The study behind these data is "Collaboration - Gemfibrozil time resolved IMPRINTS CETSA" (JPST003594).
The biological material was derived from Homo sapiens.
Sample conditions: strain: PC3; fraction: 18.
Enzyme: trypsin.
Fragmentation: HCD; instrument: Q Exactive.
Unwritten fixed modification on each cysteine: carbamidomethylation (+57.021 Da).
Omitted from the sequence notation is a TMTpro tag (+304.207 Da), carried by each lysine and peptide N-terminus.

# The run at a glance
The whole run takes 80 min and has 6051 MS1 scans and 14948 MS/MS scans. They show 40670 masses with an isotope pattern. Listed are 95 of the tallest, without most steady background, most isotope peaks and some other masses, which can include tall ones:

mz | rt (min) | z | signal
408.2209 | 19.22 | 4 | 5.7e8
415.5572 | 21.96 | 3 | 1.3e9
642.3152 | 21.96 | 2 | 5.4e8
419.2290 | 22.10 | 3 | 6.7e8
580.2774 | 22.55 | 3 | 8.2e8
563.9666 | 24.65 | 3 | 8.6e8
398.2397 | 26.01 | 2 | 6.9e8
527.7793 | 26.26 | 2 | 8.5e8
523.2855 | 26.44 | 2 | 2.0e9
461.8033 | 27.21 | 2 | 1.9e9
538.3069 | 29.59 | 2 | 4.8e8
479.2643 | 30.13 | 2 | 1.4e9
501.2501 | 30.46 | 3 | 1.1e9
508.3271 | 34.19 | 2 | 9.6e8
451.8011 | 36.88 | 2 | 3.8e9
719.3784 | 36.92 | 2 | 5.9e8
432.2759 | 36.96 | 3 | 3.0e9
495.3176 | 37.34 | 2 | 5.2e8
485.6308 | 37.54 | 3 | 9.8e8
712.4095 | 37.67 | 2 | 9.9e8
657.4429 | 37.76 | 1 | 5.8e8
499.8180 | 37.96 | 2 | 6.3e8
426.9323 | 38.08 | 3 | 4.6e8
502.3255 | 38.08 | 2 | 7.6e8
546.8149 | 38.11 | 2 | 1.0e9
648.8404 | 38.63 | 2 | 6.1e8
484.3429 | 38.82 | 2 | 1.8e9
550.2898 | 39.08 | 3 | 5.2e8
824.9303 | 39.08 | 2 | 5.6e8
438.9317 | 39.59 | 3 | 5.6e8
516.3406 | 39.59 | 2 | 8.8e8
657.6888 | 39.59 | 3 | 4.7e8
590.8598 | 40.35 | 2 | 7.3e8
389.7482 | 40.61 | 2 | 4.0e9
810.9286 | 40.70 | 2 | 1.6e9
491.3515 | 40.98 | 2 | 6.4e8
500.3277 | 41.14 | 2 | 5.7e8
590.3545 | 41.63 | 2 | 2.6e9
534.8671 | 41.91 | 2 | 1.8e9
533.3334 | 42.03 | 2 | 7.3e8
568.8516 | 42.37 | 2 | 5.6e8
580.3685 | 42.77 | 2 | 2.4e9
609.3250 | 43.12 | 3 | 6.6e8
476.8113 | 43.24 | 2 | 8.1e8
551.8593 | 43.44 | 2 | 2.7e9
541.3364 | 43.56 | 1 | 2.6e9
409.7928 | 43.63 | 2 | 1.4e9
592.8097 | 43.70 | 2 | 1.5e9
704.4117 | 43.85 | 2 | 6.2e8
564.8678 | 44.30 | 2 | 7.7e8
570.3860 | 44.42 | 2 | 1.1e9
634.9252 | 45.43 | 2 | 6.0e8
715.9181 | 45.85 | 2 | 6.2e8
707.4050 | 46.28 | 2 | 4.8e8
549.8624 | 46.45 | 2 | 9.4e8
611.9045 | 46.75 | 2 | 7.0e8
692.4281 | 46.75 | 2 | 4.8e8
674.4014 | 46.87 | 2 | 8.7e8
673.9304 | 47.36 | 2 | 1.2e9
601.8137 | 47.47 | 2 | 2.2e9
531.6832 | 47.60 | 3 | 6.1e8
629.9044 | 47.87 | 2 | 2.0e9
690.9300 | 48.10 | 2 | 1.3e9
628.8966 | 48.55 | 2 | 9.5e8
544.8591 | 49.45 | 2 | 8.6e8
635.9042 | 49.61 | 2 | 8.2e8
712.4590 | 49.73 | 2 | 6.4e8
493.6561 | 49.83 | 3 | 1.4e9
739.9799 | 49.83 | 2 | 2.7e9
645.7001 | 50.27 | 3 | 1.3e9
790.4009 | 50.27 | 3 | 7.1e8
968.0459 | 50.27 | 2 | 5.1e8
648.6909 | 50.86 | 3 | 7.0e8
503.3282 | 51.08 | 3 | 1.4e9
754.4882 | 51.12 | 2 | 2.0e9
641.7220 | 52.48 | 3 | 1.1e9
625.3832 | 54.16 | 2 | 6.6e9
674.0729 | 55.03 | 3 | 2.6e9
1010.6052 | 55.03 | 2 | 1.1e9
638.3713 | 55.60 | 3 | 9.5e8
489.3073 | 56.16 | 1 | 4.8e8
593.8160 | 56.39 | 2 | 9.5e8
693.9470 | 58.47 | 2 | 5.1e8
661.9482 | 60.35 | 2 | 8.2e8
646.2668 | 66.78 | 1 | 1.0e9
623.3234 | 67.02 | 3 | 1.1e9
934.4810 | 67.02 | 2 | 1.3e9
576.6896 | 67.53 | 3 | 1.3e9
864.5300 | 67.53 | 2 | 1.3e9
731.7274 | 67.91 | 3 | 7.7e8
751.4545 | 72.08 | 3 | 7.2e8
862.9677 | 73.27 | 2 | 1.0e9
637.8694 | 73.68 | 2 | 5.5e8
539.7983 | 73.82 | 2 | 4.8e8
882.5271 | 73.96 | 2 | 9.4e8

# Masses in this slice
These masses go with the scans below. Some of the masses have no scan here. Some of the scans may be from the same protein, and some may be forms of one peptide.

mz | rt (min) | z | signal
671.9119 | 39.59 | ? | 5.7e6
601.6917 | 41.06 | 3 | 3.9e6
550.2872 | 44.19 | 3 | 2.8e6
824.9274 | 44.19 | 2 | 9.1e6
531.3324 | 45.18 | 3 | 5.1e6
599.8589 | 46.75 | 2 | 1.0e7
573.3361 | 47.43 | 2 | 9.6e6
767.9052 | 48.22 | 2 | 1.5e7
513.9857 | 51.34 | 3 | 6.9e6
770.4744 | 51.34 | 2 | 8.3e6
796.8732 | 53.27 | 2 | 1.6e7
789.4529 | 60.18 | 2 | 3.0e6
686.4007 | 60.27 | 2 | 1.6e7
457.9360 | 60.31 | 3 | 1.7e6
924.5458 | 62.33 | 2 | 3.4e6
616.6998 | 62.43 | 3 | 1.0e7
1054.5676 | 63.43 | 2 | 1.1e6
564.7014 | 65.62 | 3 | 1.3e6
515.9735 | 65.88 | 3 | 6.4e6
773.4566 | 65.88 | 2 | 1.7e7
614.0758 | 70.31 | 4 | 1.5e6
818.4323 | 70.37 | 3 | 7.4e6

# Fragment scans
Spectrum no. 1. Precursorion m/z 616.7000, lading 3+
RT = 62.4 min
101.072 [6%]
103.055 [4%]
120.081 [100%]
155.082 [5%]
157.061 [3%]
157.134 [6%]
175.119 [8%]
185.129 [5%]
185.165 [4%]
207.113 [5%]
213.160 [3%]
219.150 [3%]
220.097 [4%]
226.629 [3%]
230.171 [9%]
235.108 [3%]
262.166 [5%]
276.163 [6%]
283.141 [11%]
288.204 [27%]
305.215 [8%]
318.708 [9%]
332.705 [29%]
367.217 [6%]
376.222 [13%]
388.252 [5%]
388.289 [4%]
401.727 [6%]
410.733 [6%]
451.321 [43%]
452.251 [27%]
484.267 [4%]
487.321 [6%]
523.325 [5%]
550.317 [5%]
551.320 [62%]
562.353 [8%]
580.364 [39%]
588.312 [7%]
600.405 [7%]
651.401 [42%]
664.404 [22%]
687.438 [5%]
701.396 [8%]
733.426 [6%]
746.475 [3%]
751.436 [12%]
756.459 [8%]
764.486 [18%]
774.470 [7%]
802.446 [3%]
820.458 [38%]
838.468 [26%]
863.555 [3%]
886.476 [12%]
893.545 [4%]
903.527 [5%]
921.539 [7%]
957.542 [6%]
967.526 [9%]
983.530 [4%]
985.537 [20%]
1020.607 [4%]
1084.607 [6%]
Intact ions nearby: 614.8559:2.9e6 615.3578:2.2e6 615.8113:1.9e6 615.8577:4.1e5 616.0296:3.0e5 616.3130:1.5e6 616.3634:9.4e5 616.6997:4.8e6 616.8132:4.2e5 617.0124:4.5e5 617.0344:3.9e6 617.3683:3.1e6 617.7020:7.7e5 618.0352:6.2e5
Proposed sequence: M[+15.9949]VLSSFVLAEK
Estimated confidence: very high, 99%
Other candidates: nothing close
Source protein: Fatty acid synthase (FASN, P49327)
Interpreted peaks: y1 = 451.321, y2 = 580.364, y3 = 651.401, y4 = 764.486, y5 = 863.555, b1 = 452.251, b2 = 551.320, b3 = 664.404, b4 = 751.436, b5 = 838.468, b6 = 985.537, b7 = 1084.607, y2-H2O = 562.353, y4-H2O = 746.475, b2-CH4SO = 487.321, b3-CH4SO = 600.405, b4-CH4SO = 687.438, b4-H2O = 733.426, b5-CH4SO = 774.470, b5-H2O = 820.458, b6-CH4SO = 921.539, b6-H2O = 967.526, b7-CH4SO = 1020.607, a2 = 523.325, a6 = 957.542, internal LA-CO = 157.134, internal LA = 185.129, internal VL-CO = 185.165, internal SF-CO = 207.113, internal VL = 213.160, internal SF = 235.108, imm. F = 120.081, tag ion = 305.215

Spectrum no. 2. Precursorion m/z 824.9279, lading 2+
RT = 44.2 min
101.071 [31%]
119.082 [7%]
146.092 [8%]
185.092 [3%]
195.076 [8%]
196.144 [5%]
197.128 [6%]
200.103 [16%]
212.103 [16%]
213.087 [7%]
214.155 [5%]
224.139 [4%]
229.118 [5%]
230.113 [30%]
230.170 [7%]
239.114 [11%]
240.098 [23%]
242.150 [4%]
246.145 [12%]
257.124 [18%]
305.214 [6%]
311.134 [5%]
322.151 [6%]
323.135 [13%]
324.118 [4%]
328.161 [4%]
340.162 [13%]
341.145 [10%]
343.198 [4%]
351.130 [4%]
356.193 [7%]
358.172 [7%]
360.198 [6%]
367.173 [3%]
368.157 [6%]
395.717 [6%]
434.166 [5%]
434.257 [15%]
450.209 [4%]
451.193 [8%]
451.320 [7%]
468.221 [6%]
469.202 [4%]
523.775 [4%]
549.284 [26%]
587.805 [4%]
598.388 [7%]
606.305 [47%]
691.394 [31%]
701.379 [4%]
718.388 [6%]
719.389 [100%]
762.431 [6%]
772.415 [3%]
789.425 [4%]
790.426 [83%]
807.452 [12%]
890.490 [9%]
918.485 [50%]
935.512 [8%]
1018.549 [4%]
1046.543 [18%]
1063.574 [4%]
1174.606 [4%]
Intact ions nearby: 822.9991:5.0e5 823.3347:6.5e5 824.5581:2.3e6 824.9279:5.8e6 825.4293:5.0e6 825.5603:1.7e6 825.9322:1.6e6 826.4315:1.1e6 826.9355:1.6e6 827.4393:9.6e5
Proposed sequence: EDGLAQQQTQLN
Estimated confidence: very high, 99%
Other candidates: nothing close
Source protein: Fatty acid synthase (FASN, P49327)
Interpreted peaks: y2 = 246.145, b1 = 434.257, b2 = 549.284, b3 = 606.305, b4 = 719.389, b5 = 790.426, b6 = 918.485, b7 = 1046.543, b8 = 1174.606, y2-NH3 = 229.118, y3-H2O = 356.193, b4-H2O = 701.379, b5-H2O = 772.415, a4 = 691.394, a5 = 762.431, a6 = 890.490, a7 = 1018.549, internal AQ = 200.103, internal QT-H2O = 212.103, internal QL-CO = 214.155, internal QT = 230.113, internal QL = 242.150, internal QQ = 257.124, internal AQQ = 328.161, internal QQT-H2O = 340.162, internal TQL = 343.198, internal QQT = 358.172, imm. Q = 101.071, tag ion = 305.214

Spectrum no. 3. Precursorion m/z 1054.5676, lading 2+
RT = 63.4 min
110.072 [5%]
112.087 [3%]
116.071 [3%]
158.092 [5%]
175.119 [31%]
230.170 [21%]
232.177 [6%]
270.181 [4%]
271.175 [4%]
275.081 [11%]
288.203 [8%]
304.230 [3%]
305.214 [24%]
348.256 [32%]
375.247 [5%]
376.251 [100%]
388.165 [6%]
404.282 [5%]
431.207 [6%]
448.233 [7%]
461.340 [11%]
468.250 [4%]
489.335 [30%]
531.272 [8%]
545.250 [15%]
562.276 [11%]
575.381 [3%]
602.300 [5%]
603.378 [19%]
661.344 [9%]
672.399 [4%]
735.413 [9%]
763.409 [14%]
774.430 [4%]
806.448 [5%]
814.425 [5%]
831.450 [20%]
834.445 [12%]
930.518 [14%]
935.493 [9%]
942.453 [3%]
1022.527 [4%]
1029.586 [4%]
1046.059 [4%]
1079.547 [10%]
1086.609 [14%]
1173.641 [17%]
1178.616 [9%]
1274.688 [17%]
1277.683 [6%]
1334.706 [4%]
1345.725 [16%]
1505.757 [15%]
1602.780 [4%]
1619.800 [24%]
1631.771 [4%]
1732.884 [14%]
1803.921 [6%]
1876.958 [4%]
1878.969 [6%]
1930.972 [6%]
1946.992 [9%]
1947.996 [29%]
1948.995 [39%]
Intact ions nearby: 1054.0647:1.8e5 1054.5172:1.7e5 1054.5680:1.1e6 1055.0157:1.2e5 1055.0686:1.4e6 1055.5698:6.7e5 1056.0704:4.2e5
Proposed sequence: AINCATSGVVGLVNCLR
Estimated confidence: very high, 99%
Other candidates: nothing close
Source protein: Fatty acid synthase (FASN, P49327)
Interpreted peaks: y1 = 175.119, y2 = 288.203, y3 = 448.233, y4 = 562.276, y5 = 661.344, y6 = 774.430, y7 = 831.450, y8 = 930.518, y9 = 1029.586, y10 = 1086.609, y11 = 1173.641, y12 = 1274.688, y13 = 1345.725, y14 = 1505.757, y15 = 1619.800, y16 = 1732.884, b1 = 376.251, b2 = 489.335, b3 = 603.378, b4 = 763.409, b5 = 834.445, b6 = 935.493, b7 = 1022.527, b8 = 1079.547, b9 = 1178.616, b10 = 1277.683, b11 = 1334.706, y1-NH3 = 158.092, y2-NH3 = 271.175, y3-NH3 = 431.207, y4-NH3 = 545.250, y7-NH3 = 814.425, y15-NH3 = 1602.780, a1 = 348.256, a2 = 461.340, a3 = 575.381, a4 = 735.413, a5 = 806.448, prec-NH3^2 = 1046.059, internal VGL = 270.181, internal NC = 275.081, internal INC = 388.165, imm. R-NH3 = 112.087, tag ion = 305.214

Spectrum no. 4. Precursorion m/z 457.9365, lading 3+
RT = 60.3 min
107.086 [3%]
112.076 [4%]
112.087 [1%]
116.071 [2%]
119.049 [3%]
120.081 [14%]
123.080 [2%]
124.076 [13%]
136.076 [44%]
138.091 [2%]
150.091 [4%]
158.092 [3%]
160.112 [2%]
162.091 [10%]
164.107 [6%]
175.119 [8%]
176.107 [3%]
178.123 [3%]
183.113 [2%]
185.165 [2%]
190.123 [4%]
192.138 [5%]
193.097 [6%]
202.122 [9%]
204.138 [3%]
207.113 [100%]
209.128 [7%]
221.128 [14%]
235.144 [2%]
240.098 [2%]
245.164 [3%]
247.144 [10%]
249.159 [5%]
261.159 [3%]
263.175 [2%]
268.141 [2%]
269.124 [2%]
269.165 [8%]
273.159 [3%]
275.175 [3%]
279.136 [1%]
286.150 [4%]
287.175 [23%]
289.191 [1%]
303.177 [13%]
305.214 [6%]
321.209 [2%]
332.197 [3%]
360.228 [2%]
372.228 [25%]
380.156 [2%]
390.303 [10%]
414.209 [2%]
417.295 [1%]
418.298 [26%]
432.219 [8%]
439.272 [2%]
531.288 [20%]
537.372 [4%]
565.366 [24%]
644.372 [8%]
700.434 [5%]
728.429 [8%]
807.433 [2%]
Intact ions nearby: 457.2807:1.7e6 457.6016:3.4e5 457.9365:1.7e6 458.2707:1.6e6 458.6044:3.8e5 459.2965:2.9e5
Proposed sequence: IFYIVEQR
Estimated confidence: very high, 99%
Other candidates: nothing close
Source protein: Histidine--tRNA ligase, mitochondrial (HARS2, P49590)
Interpreted peaks: y1 = 175.119, y2 = 303.177, y3 = 432.219, y4 = 531.288, y5 = 644.372, y6 = 807.433, b1 = 418.298, b2 = 565.366, b3 = 728.429, y1-NH3 = 158.092, y2-NH3 = 286.150, y3-H2O = 414.209, a1 = 390.303, a2 = 537.372, a3 = 700.434, imm. R-NH3 = 112.087, imm. F = 120.081, imm. Y = 136.076, tag ion = 305.214

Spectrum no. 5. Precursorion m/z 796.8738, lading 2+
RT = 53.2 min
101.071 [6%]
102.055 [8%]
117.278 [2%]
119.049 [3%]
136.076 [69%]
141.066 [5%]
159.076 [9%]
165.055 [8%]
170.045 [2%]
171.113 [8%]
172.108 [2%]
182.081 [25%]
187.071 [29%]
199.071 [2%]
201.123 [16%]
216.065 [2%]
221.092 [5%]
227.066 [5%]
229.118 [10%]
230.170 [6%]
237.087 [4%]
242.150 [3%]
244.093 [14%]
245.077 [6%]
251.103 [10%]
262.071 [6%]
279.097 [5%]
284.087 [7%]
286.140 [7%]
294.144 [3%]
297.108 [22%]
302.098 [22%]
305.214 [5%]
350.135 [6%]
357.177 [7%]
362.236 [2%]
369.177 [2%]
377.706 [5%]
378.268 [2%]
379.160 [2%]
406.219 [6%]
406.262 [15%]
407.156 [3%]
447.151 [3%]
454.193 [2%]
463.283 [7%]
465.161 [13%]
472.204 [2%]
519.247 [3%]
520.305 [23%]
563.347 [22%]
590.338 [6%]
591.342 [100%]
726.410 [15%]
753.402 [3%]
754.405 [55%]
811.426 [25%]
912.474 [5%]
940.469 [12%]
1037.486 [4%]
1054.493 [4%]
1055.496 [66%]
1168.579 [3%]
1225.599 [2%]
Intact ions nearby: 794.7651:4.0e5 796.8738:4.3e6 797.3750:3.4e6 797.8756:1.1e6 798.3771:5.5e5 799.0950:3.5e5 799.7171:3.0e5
Proposed sequence: TGGAYGEDLGADY
Estimated confidence: very high, 99%
Other candidates: nothing close
Source protein: Fatty acid synthase (FASN, P49327)
Interpreted peaks: y1 = 182.081, y2 = 297.108, b1 = 406.262, b2 = 463.283, b3 = 520.305, b4 = 591.342, b5 = 754.405, b6 = 811.426, b7 = 940.469, b8 = 1055.496, b9 = 1168.579, b10 = 1225.599, y2-H2O = 279.097, y3-H2O = 350.135, y4-H2O = 407.156, b8-H2O = 1037.486, a1 = 378.268, a4 = 563.347, a5 = 726.410, a7 = 912.474, internal GE-CO = 159.076, internal LG = 171.113, internal GE = 187.071, internal DL-CO = 201.123, internal YG = 221.092, internal ED-H2O = 227.066, internal DL = 229.118, internal LGA = 242.150, internal GAD = 244.093, internal ED = 245.077, internal GED-H2O = 284.087, internal DLG = 286.140, internal GED = 302.098, internal DLGA = 357.177, internal YGED = 465.161, imm. E = 102.055, imm. Y = 136.076, tag ion = 305.214

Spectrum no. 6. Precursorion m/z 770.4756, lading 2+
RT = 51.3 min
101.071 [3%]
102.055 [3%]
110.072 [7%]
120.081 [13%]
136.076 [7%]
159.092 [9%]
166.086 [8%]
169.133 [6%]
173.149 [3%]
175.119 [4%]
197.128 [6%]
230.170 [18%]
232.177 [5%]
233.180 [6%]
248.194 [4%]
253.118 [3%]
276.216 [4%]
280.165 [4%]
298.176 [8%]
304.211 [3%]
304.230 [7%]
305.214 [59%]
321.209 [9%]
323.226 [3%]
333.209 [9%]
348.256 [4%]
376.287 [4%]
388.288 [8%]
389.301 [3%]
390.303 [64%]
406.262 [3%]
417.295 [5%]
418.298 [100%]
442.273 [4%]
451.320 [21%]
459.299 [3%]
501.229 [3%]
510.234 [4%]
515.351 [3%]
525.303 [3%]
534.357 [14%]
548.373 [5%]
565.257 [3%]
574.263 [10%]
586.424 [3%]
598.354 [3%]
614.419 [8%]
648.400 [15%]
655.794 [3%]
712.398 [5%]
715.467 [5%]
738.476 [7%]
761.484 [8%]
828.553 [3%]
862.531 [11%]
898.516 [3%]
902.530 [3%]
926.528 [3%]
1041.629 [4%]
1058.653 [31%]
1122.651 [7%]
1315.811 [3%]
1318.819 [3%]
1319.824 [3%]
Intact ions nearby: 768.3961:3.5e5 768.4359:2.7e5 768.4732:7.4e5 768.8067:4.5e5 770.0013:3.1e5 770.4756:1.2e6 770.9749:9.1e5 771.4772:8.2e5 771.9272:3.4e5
Proposed sequence: IPVTLNM[+15.9949]K
Estimated confidence: very high, 99%
Other candidates: nothing close
Source protein: Acyl-protein thioesterase 2 (LYPLA2, O95372)
Interpreted peaks: y1 = 451.320, y2 = 598.354, y3 = 712.398, y5 = 926.528, y7 = 1122.651, b1 = 418.298, b2 = 515.351, b3 = 614.419, b4 = 715.467, b5 = 828.553, y2-CH4SO = 534.357, y3-CH4SO = 648.400, y4-CH4SO = 761.484, y5-CH4SO = 862.531, y7-CH4SO = 1058.653, a1 = 390.303, a3 = 586.424, prec-CH4SO^2 = 738.476, internal PVT-H2O = 280.165, internal PVT = 298.176, internal PVTLN = 525.303, tag ion = 305.214

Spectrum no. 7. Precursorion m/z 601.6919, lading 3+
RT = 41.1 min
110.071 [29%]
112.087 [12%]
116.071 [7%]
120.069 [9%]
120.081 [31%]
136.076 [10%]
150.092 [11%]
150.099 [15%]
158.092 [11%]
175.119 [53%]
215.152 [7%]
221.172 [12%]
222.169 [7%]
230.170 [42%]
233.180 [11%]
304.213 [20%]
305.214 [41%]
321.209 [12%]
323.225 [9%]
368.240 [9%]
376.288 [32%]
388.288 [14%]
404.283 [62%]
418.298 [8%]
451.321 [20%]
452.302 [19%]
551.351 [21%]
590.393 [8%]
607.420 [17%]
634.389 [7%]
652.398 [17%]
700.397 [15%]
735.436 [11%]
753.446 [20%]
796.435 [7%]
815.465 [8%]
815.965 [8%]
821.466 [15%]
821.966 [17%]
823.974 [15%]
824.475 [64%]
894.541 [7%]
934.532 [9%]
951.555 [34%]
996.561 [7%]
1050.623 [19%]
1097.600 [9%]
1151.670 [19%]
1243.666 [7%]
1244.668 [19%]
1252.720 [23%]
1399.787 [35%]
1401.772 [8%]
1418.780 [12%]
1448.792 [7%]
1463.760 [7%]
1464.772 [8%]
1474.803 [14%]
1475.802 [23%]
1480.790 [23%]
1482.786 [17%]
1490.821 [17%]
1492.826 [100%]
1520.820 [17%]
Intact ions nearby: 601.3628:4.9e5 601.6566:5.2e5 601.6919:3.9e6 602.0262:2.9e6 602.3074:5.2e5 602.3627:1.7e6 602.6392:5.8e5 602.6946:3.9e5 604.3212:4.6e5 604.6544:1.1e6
Proposed sequence: VFTTVGSAEKR
Estimated confidence: very high, 99%
Other candidates: nothing close
Source protein: Fatty acid synthase (FASN, P49327)
Interpreted peaks: y1 = 175.119, y2 = 607.420, y2^2 = 304.213, y5 = 894.541, y6 = 951.555, y7 = 1050.623, y8 = 1151.670, y9 = 1252.720, y10 = 1399.787, y10^2 = 700.397, b1 = 404.283, b2 = 551.351, b3 = 652.398, b4 = 753.446, b7 = 996.561, y1-NH3 = 158.092, y2-NH3 = 590.393, y6-NH3 = 934.532, b3-H2O = 634.389, b4-H2O = 735.436, a1 = 376.288, imm. R-NH3 = 112.087, imm. F = 120.081, tag ion = 305.214

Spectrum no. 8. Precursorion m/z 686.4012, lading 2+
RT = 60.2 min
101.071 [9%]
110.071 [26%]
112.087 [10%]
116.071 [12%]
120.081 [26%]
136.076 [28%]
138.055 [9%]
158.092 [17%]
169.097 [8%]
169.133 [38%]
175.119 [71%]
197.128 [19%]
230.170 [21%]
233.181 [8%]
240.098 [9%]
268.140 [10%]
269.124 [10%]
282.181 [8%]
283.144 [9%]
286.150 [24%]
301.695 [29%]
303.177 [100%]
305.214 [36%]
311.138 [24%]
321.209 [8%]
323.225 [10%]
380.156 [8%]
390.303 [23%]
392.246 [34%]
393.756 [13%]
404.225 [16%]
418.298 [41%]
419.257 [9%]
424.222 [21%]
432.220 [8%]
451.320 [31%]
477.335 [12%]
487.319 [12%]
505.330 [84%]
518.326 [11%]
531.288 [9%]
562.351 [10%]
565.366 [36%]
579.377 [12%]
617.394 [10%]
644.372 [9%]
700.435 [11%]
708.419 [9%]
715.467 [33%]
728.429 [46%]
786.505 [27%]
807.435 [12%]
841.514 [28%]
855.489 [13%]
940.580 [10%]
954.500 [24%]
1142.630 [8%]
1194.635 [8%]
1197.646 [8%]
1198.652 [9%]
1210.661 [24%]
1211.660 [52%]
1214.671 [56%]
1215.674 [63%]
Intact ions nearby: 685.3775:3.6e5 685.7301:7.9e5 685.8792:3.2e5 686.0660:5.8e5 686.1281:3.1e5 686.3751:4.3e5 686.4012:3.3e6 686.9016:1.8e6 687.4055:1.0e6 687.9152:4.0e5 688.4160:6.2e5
Same neutral mass as scan 4, at another charge and at about the same time. The peaks in common include that scan's b2, b3, y1, y2, y3, y4, y5 and y6.
Proposed sequence: IFYIVEQR
Estimated confidence: very high, 99%
Other candidates: nothing close
Source protein: Histidine--tRNA ligase, mitochondrial (HARS2, P49590)
Interpreted peaks: y1 = 175.119, y2 = 303.177, y3 = 432.220, y4 = 531.288, y5 = 644.372, y6 = 807.435, y6^2 = 404.225, y7 = 954.500, b1 = 418.298, b2 = 565.366, b3 = 728.429, b4 = 841.514, b5 = 940.580, y1-NH3 = 158.092, y2-NH3 = 286.150, a1 = 390.303, a3 = 700.435, internal FYI = 424.222, imm. Q = 101.071, imm. R-NH3 = 112.087, imm. F = 120.081, imm. Y = 136.076, tag ion = 305.214

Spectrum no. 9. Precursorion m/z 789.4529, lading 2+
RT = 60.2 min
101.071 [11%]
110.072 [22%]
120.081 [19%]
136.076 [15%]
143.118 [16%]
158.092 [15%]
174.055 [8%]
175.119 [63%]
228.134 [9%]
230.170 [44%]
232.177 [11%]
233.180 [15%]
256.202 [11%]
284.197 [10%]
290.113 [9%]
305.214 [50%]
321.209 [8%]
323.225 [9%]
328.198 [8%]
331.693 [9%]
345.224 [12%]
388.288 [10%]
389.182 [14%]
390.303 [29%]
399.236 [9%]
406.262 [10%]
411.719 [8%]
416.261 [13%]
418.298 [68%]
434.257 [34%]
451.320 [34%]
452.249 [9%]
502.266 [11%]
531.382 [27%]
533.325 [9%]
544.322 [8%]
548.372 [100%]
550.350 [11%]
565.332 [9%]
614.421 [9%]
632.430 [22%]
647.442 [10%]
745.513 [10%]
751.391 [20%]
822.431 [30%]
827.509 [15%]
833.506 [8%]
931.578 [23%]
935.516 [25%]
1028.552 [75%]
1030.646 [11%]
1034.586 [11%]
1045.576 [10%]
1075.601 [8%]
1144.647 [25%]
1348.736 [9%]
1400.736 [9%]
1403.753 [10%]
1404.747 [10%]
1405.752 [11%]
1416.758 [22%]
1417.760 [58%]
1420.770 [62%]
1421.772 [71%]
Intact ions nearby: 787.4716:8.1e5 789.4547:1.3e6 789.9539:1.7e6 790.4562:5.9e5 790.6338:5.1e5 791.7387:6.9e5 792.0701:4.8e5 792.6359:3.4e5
Proposed sequence: EVW[+31.9898]ALVQAGIR
Estimated confidence: high, 90%
Other candidates: nothing close
Source protein: Fatty acid synthase (FASN, P49327)
Interpreted peaks: y1 = 175.119, y3 = 345.224, y4 = 416.261, y5 = 544.322, y8 = 827.509, y9 = 1045.576, y10 = 1144.647, b1 = 434.257, b2 = 533.325, b3 = 751.391, b4 = 822.431, b5 = 935.516, b6 = 1034.586, y1-NH3 = 158.092, y3-NH3 = 328.198, y4-NH3 = 399.236, y9-NH3 = 1028.552, a1 = 406.262, internal ALV = 284.197, internal VW[+31.9898]A = 389.182, internal VW[+31.9898]AL = 502.266, imm. Q = 101.071, tag ion = 305.214

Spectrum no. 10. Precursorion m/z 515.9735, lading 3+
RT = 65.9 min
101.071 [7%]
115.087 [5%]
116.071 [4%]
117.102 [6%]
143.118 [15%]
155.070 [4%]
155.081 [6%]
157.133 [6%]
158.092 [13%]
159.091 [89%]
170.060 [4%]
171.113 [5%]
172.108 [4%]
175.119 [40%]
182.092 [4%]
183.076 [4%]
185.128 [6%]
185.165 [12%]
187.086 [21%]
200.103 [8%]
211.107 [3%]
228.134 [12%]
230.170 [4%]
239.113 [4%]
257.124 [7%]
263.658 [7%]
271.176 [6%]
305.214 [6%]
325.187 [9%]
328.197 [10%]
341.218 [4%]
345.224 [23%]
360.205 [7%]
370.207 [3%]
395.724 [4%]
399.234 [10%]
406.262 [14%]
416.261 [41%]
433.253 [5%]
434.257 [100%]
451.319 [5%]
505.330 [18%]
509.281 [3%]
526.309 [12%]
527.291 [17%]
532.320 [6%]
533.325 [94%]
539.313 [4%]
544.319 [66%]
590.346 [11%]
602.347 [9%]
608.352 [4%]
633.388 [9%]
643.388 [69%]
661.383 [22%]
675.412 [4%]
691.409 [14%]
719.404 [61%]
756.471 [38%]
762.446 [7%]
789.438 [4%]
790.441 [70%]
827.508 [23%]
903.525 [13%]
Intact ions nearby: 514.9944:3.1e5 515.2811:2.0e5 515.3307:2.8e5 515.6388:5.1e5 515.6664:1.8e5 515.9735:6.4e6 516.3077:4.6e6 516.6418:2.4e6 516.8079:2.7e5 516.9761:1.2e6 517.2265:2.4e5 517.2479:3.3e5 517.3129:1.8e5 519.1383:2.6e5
Relative to scan 9, this peptide measures about 31.99 Da lighter. The peaks in common include that scan's b1, b2, y1, y3, y4, y5 and y8. Moved by the same mass: that scan's b3 to 719.404, b4 to 790.441, b5 to 903.525.
Proposed sequence: EVWALVQAGIR
Estimated confidence: very high, 99%
Other candidates: nothing close
Source protein: Fatty acid synthase (FASN, P49327)
Interpreted peaks: y1 = 175.119, y3 = 345.224, y4 = 416.261, y5 = 544.319, y6 = 643.388, y7 = 756.471, y8 = 827.508, b1 = 434.257, b2 = 533.325, b3 = 719.404, b4 = 790.441, b5 = 903.525, y1-NH3 = 158.092, y2-NH3 = 271.176, y3-NH3 = 328.197, y4-NH3 = 399.234, y5-NH3 = 527.291, a1 = 406.262, a2 = 505.330, a3 = 691.409, a4 = 762.446, internal GI-CO = 143.118, internal AL-CO = 157.133, internal GI = 171.113, internal QA-CO = 172.108, internal AL = 185.128, internal QA = 200.103, internal VQ = 228.134, internal QAG = 257.124, internal LVQ = 341.218, internal QAGI = 370.207, imm. Q = 101.071, imm. W = 159.091, tag ion = 305.214

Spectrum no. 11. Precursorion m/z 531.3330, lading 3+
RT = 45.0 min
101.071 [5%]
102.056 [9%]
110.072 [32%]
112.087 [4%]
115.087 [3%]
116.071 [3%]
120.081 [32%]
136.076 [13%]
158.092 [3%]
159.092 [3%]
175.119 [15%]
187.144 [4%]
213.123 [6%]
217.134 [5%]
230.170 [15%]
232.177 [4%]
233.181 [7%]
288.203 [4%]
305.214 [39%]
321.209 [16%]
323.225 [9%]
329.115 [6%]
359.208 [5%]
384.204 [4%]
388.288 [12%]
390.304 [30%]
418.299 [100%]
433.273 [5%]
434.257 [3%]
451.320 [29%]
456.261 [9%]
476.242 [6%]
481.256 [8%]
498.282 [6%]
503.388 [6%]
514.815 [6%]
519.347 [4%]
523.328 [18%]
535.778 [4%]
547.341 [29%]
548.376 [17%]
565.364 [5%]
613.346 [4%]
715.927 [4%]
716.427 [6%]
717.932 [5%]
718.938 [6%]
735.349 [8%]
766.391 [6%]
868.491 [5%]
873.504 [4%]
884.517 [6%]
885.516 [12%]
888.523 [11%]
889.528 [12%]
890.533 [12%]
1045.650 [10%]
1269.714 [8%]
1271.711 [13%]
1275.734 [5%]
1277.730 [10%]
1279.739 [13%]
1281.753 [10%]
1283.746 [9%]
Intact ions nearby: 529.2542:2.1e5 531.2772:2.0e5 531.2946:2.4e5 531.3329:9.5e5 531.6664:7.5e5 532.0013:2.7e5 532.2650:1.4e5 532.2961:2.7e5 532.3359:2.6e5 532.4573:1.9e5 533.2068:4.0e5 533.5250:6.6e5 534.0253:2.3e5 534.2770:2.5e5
Proposed sequence: LEPPFRPK
Estimated confidence: very high, 98%
Other candidates: nothing close
Source protein: Protein kinase C delta type (PRKCD, Q05655)
Interpreted peaks: y1 = 451.320, y2 = 548.376, y6 = 1045.650, y6^2 = 523.328, b1 = 418.299, b2 = 547.341, b5 = 888.523, y6-NH3^2 = 514.815, a1 = 390.304, a2 = 519.347, internal PPFR = 498.282, imm. E = 102.056, imm. R-NH3 = 112.087, imm. F = 120.081, tag ion = 305.214, b5 isotope = 889.528, b5 2nd isotope = 890.533

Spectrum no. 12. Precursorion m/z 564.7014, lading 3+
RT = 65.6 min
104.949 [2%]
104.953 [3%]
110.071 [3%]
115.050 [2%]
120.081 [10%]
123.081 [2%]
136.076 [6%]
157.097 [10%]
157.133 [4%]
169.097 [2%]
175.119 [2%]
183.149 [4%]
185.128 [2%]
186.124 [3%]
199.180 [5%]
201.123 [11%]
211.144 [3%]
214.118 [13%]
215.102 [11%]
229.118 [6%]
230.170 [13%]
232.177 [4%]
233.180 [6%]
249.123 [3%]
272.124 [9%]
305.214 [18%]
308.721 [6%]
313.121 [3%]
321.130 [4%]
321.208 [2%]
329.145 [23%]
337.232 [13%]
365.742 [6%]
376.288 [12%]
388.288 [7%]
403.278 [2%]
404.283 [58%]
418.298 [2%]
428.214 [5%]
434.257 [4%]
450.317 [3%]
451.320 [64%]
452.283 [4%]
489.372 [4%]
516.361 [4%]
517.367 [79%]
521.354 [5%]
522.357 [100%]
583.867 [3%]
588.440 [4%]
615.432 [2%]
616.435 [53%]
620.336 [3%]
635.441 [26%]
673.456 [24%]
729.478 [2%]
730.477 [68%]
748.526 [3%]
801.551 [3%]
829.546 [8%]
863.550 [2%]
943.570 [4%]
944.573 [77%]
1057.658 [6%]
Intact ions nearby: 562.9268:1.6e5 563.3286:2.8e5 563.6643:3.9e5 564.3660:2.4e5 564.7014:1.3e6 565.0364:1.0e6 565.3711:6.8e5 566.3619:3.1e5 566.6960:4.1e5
Proposed sequence: VIVGGVDLLAK
Estimated confidence: very high, 99%
Other candidates: nothing close
Source protein: Kinesin-like protein KIF3A (KIF3A, Q9Y496)
Interpreted peaks: y1 = 451.320, y2 = 522.357, y3 = 635.441, y4 = 748.526, y5 = 863.550, b1 = 404.283, b2 = 517.367, b3 = 616.435, b4 = 673.456, b5 = 730.477, b6 = 829.546, b7 = 944.573, b8 = 1057.658, a1 = 376.288, a2 = 489.372, a3 = 588.440, a6 = 801.551, internal GG = 115.050, internal VG = 157.097, internal LA-CO = 157.133, internal LA = 185.128, internal DL-CO = 201.123, internal VGG = 214.118, internal VD = 215.102, internal DL = 229.118, internal GVD = 272.124, internal GGVD = 329.145, tag ion = 305.214

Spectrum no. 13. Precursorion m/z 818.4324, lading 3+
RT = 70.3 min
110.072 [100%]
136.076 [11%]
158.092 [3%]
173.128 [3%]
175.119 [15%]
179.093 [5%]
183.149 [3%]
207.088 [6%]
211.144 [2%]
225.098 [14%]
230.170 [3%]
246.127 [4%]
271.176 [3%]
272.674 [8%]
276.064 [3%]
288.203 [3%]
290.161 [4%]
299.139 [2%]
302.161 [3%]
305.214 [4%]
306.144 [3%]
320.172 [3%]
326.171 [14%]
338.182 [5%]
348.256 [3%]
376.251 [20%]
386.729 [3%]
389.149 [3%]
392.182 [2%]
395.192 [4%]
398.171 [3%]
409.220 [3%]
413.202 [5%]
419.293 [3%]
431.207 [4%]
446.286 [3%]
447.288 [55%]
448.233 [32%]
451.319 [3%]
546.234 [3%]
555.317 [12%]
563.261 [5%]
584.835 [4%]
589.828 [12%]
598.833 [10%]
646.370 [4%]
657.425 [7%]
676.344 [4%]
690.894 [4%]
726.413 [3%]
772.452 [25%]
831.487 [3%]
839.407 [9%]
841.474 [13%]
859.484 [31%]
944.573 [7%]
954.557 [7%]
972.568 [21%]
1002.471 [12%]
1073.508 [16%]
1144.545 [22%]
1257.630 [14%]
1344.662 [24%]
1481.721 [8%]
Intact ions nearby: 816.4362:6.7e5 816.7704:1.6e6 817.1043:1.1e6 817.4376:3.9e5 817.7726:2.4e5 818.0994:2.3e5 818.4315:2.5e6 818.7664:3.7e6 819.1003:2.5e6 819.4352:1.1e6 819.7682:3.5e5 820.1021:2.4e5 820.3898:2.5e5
Proposed sequence: AAPLDSIHSLAAYYIDCIR
Estimated confidence: very high, 99%
Other candidates: nothing close
Source protein: Fatty acid synthase (FASN, P49327)
Interpreted peaks: y1 = 175.119, y2 = 288.203, y3 = 448.233, y4 = 563.261, y5 = 676.344, y6 = 839.407, y7 = 1002.471, y8 = 1073.508, y9 = 1144.545, y10 = 1257.630, y11 = 1344.662, y12 = 1481.721, b1 = 376.251, b2 = 447.288, b4 = 657.425, b5 = 772.452, b6 = 859.484, b7 = 972.568, b8^2 = 555.317, b9^2 = 598.833, b11^2 = 690.894, b12^2 = 726.413, y1-NH3 = 158.092, y2-NH3 = 271.176, y3-NH3 = 431.207, y4-NH3 = 546.234, b6-H2O = 841.474, b7-H2O = 954.557, b9-H2O^2 = 589.828, b10-H2O^2 = 646.370, a1 = 348.256, a2 = 419.293, a6 = 831.487, a7 = 944.573, internal PL-CO = 183.149, internal HS-H2O = 207.088, internal PL = 211.144, internal HS = 225.098, internal DC = 276.064, internal AAY = 306.144, internal SIH-H2O = 320.172, internal PLD = 326.171, internal SIH = 338.182, internal IDC = 389.149, internal YID = 392.182, internal AYY = 398.171, internal HSLA = 409.220, internal PLDS = 413.202, imm. H = 110.072, imm. Y = 136.076, tag ion = 305.214

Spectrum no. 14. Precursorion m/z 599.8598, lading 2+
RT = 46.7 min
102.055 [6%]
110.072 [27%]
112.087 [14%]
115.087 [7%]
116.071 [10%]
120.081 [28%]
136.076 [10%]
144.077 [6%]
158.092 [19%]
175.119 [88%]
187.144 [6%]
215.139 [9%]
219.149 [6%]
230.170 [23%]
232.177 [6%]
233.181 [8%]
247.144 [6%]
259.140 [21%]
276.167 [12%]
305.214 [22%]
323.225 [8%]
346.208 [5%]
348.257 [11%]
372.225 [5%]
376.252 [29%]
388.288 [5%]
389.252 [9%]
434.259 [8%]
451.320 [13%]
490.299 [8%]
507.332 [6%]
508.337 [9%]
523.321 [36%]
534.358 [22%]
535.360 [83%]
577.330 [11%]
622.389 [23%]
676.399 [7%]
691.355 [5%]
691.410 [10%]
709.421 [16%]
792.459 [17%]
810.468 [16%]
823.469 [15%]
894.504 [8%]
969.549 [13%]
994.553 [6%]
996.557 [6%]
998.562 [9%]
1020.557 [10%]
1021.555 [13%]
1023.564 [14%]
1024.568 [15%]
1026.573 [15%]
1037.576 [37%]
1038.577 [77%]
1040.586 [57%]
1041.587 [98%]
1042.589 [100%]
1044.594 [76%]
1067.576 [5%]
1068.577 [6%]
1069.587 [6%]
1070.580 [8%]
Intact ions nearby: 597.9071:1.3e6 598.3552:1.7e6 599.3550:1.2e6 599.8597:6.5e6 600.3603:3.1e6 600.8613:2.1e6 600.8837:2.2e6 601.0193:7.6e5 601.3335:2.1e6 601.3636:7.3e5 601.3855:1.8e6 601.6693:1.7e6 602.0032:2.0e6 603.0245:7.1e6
Proposed sequence: AFVSTLTR
Estimated confidence: very high, 99%
Other candidates: nothing close
Source protein: Fatty acid synthase (FASN, P49327)
Interpreted peaks: y1 = 175.119, y2 = 276.167, y3 = 389.252, y4 = 490.299, y5 = 577.330, y6 = 676.399, y7 = 823.469, b1 = 376.252, b2 = 523.321, b3 = 622.389, b4 = 709.421, b5 = 810.468, y1-NH3 = 158.092, y2-NH3 = 259.140, y3-NH3 = 372.225, b4-H2O = 691.410, b5-H2O = 792.459, a1 = 348.257, imm. R-NH3 = 112.087, imm. F = 120.081, tag ion = 305.214

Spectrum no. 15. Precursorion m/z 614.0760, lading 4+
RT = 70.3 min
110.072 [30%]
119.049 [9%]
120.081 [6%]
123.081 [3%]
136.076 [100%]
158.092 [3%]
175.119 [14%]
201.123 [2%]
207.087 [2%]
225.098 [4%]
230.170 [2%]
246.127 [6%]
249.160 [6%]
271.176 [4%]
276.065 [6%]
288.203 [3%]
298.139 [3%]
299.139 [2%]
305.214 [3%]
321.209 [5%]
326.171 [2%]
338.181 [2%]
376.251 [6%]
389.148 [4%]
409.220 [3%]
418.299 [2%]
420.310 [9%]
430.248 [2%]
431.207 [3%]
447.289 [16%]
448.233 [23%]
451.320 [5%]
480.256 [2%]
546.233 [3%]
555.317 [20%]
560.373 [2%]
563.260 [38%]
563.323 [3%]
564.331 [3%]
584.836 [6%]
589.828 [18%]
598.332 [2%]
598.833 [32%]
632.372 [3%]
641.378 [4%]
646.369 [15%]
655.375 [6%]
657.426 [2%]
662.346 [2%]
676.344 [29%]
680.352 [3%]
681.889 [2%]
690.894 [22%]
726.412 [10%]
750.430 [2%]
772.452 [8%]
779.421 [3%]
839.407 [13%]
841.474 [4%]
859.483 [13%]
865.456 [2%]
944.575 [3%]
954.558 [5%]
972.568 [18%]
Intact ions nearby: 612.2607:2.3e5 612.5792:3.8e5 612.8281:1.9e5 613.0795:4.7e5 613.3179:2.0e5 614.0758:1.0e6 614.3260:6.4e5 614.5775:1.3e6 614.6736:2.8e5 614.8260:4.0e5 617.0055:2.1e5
The same neutral mass as scan 13, at another charge and at about the same time. Shared peaks include that scan's b11^2, b12^2, y1, y2, y3, y4, y5 and y6.
Proposed sequence: AAPLDSIHSLAAYYIDCIR
Estimated confidence: very high, 99%
Other candidates: nothing close
Source protein: Fatty acid synthase (FASN, P49327)
Interpreted peaks: y1 = 175.119, y2 = 288.203, y3 = 448.233, y4 = 563.260, y5 = 676.344, y6 = 839.407, b1 = 376.251, b2 = 447.289, b4 = 657.426, b5 = 772.452, b6 = 859.483, b7 = 972.568, b8^2 = 555.317, b9^2 = 598.833, b10^2 = 655.375, b11^2 = 690.894, b12^2 = 726.412, y1-NH3 = 158.092, y2-NH3 = 271.176, y3-NH3 = 431.207, y4-NH3 = 546.233, b6-H2O = 841.474, b7-H2O = 954.558, b9-H2O^2 = 589.828, b10-H2O^2 = 646.369, b11-H2O^2 = 681.889, a7 = 944.575, internal SI = 201.123, internal HS-H2O = 207.087, internal HS = 225.098, internal DC = 276.065, internal PLD = 326.171, internal SIH = 338.181, internal IDC = 389.148, internal HSLA = 409.220, imm. H = 110.072, imm. Y = 136.076, tag ion = 305.214

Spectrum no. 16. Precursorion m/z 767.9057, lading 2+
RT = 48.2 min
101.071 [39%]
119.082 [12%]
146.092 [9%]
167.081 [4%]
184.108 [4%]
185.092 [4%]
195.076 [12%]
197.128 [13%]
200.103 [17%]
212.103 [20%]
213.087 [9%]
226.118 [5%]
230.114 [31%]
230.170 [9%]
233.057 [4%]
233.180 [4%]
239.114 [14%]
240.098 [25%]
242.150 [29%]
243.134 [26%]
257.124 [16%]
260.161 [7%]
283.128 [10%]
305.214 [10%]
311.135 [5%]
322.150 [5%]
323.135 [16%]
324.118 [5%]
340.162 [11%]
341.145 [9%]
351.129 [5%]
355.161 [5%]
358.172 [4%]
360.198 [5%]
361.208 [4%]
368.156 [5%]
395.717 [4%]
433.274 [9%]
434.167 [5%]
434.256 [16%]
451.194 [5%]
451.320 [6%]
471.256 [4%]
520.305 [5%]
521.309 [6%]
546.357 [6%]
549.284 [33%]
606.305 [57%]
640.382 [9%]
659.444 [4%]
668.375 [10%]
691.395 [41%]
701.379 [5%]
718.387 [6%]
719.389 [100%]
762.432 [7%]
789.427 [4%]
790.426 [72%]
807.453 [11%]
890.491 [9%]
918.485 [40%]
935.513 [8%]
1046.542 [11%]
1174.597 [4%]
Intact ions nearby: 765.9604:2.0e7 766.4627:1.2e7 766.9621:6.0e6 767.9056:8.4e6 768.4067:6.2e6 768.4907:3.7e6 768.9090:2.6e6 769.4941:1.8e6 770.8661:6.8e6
Against scan 2, the neutral mass is about 114.04 Da lighter. Recurring here: scan 2's b1, b2, b3, b4, b5, b6, b7 and b8.
Proposed sequence: EDGLAQQQTQL
Estimated confidence: very high, 99%
Other candidates: nothing close
Source protein: Fatty acid synthase (FASN, P49327)
Interpreted peaks: y2 = 260.161, y3 = 361.208, b1 = 434.256, b2 = 549.284, b3 = 606.305, b4 = 719.389, b5 = 790.426, b6 = 918.485, b7 = 1046.542, b8 = 1174.597, y2-H2O = 242.150, y2-NH3 = 243.134, y4-H2O = 471.256, b4-H2O = 701.379, a4 = 691.395, a5 = 762.432, a6 = 890.491, internal AQ = 200.103, internal QT-H2O = 212.103, internal QT = 230.114, internal QQ = 257.124, internal QQT-H2O = 340.162, internal QQT = 358.172, imm. Q = 101.071, tag ion = 305.214

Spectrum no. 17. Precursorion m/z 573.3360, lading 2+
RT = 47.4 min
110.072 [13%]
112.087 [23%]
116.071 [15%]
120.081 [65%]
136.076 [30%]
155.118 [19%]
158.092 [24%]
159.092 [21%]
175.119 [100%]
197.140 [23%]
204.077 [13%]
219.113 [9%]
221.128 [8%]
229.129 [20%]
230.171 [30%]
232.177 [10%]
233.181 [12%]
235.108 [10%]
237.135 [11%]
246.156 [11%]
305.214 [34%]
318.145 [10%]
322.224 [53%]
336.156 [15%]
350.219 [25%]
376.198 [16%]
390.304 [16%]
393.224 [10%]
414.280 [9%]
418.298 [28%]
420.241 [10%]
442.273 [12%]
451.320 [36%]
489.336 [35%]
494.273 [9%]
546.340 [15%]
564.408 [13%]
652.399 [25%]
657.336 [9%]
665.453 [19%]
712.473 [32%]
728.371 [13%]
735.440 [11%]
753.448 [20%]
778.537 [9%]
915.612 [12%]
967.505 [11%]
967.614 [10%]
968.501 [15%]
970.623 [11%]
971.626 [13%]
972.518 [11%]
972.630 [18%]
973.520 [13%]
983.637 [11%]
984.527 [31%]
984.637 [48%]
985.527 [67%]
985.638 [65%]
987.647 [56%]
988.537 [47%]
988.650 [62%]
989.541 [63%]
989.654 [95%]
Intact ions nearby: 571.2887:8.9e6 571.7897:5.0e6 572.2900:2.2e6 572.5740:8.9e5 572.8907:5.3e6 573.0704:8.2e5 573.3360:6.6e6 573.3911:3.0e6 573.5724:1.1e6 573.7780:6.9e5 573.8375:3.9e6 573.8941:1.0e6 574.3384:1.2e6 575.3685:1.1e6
Proposed sequence: IAYTFAR
Estimated confidence: very high, 99%
Other candidates: nothing close
Source protein: Lon protease homolog, mitochondrial (LONP1, P36776)
Interpreted peaks: y1 = 175.119, y2 = 246.156, y3 = 393.224, y4 = 494.273, y5 = 657.336, y6 = 728.371, b1 = 418.298, b2 = 489.336, b3 = 652.399, b4 = 753.448, y1-NH3 = 158.092, y2-NH3 = 229.129, y3-NH3 = 376.198, b4-H2O = 735.440, a1 = 390.304, internal AYT-H2O = 318.145, internal AYT = 336.156, imm. R-NH3 = 112.087, imm. F = 120.081, imm. Y = 136.076, tag ion = 305.214

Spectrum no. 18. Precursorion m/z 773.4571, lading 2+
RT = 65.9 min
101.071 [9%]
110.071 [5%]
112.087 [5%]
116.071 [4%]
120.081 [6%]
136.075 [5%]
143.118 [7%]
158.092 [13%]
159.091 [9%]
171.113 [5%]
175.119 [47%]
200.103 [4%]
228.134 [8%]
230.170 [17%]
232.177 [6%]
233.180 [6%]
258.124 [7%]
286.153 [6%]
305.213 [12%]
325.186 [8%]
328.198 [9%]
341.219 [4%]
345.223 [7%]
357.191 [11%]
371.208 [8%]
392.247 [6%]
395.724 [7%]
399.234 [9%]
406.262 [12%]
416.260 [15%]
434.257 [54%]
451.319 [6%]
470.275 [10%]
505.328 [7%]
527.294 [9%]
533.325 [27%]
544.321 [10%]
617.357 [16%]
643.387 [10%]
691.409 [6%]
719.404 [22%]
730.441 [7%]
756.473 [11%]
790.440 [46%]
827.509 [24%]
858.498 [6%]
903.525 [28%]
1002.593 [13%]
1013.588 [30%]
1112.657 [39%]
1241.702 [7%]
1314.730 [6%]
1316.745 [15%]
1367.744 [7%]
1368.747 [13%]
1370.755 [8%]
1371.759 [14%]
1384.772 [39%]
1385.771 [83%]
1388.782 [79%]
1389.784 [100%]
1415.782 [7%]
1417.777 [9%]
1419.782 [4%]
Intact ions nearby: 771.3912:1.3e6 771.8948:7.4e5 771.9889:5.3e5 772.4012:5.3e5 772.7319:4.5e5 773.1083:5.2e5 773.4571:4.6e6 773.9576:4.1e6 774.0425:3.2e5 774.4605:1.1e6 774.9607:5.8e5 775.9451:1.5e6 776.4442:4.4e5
The same neutral mass as scan 10, at another charge and at about the same time. The peaks in common include scan 10's b5, y1, y3, y4, y5, y6, y7 and y8.
Proposed sequence: EVWALVQAGIR
Estimated confidence: very high, 99%
Other candidates: nothing close
Source protein: Fatty acid synthase (FASN, P49327)
Interpreted peaks: y1 = 175.119, y3 = 345.223, y4 = 416.260, y5 = 544.321, y6 = 643.387, y7 = 756.473, y8 = 827.509, y9 = 1013.588, y10 = 1112.657, b1 = 434.257, b2 = 533.325, b3 = 719.404, b4 = 790.440, b5 = 903.525, b6 = 1002.593, y1-NH3 = 158.092, y3-NH3 = 328.198, y4-NH3 = 399.234, y5-NH3 = 527.294, a1 = 406.262, a2 = 505.328, a3 = 691.409, internal GI-CO = 143.118, internal GI = 171.113, internal QA = 200.103, internal VQ = 228.134, internal WA = 258.124, internal VW = 286.153, internal LVQ = 341.219, internal VWA = 357.191, internal WAL = 371.208, internal VWAL = 470.275, imm. Q = 101.071, imm. R-NH3 = 112.087, imm. W = 159.091, tag ion = 305.213

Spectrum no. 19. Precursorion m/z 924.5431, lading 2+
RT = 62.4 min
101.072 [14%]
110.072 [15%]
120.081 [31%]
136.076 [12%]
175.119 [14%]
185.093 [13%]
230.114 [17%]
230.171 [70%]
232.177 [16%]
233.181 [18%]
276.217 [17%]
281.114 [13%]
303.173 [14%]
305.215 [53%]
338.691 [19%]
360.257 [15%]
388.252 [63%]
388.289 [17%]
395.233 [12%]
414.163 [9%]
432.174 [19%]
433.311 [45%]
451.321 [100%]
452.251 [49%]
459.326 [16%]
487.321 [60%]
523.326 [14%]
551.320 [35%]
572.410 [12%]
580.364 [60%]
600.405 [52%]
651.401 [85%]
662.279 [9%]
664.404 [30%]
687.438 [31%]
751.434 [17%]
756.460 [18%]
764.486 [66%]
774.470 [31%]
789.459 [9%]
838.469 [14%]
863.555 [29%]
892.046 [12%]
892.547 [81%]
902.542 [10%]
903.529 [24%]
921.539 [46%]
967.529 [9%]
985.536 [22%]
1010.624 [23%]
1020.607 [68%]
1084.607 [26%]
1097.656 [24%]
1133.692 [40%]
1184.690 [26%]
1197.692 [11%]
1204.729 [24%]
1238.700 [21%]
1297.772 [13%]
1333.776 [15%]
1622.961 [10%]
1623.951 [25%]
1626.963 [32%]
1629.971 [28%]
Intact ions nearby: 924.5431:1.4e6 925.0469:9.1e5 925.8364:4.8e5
Same neutral mass as scan 1, at another charge and at about the same time. The peaks in common include that scan's b5, b6, b7, y1, y2, y3, y4 and y5.
Proposed sequence: M[+15.9949]VLSSFVLAEK
Estimated confidence: very high, 99%
Other candidates: nothing close
Source protein: Fatty acid synthase (FASN, P49327)
Interpreted peaks: y1 = 451.321, y2 = 580.364, y3 = 651.401, y4 = 764.486, y5 = 863.555, y6 = 1010.624, y7 = 1097.656, y8 = 1184.690, y9 = 1297.772, b1 = 452.251, b2 = 551.320, b3 = 664.404, b4 = 751.434, b5 = 838.469, b6 = 985.536, b7 = 1084.607, b8 = 1197.692, y1-H2O = 433.311, b2-CH4SO = 487.321, b3-CH4SO = 600.405, b4-CH4SO = 687.438, b5-CH4SO = 774.470, b6-CH4SO = 921.539, b6-H2O = 967.529, b7-CH4SO = 1020.607, b8-CH4SO = 1133.692, b9-CH4SO = 1204.729, b10-CH4SO = 1333.776, a2 = 523.326, prec-CH4SO^2 = 892.547, imm. F = 120.081, tag ion = 305.215

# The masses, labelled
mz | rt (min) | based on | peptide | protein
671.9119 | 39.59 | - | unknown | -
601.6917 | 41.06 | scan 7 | VFTTVGSAEKR | FASN
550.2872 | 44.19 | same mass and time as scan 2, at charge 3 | EDGLAQQQTQLN | FASN
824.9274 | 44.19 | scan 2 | EDGLAQQQTQLN | FASN
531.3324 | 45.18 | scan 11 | LEPPFRPK | PRKCD
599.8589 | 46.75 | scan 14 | AFVSTLTR | FASN
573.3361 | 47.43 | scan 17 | IAYTFAR | LONP1
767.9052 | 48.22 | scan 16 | EDGLAQQQTQL | FASN
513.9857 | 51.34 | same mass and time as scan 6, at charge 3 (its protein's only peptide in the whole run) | IPVTLNM[+15.9949]K | LYPLA2 (rests on one peptide)
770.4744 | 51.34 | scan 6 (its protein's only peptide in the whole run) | IPVTLNM[+15.9949]K | LYPLA2 (rests on one peptide)
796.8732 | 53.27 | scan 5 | TGGAYGEDLGADY | FASN
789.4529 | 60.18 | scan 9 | EVW[+31.9898]ALVQAGIR | FASN
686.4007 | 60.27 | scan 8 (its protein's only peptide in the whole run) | IFYIVEQR | HARS2 (rests on one peptide)
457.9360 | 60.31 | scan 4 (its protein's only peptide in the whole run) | IFYIVEQR | HARS2 (rests on one peptide)
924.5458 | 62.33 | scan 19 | M[+15.9949]VLSSFVLAEK | FASN
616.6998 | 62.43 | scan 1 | M[+15.9949]VLSSFVLAEK | FASN
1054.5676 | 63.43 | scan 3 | AINCATSGVVGLVNCLR | FASN
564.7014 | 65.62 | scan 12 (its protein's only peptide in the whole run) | VIVGGVDLLAK | KIF3A (rests on one peptide)
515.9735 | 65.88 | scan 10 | EVWALVQAGIR | FASN
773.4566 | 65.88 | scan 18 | EVWALVQAGIR | FASN
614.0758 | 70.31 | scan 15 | AAPLDSIHSLAAYYIDCIR | FASN
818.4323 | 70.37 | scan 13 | AAPLDSIHSLAAYYIDCIR | FASN

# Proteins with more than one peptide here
- Scans 1, 2, 3, 5, 7, 9, 10, 13, 14, 15, 16, 18 and 19: 9 peptides of Fatty acid synthase (FASN, P49327). These scans cover residues 1445-1461, 1531-1538, 1695-1705, 1809-1819, 2104-2114, 2207-2218, 2276-2294 and 2450-2462 of its 2511 residues.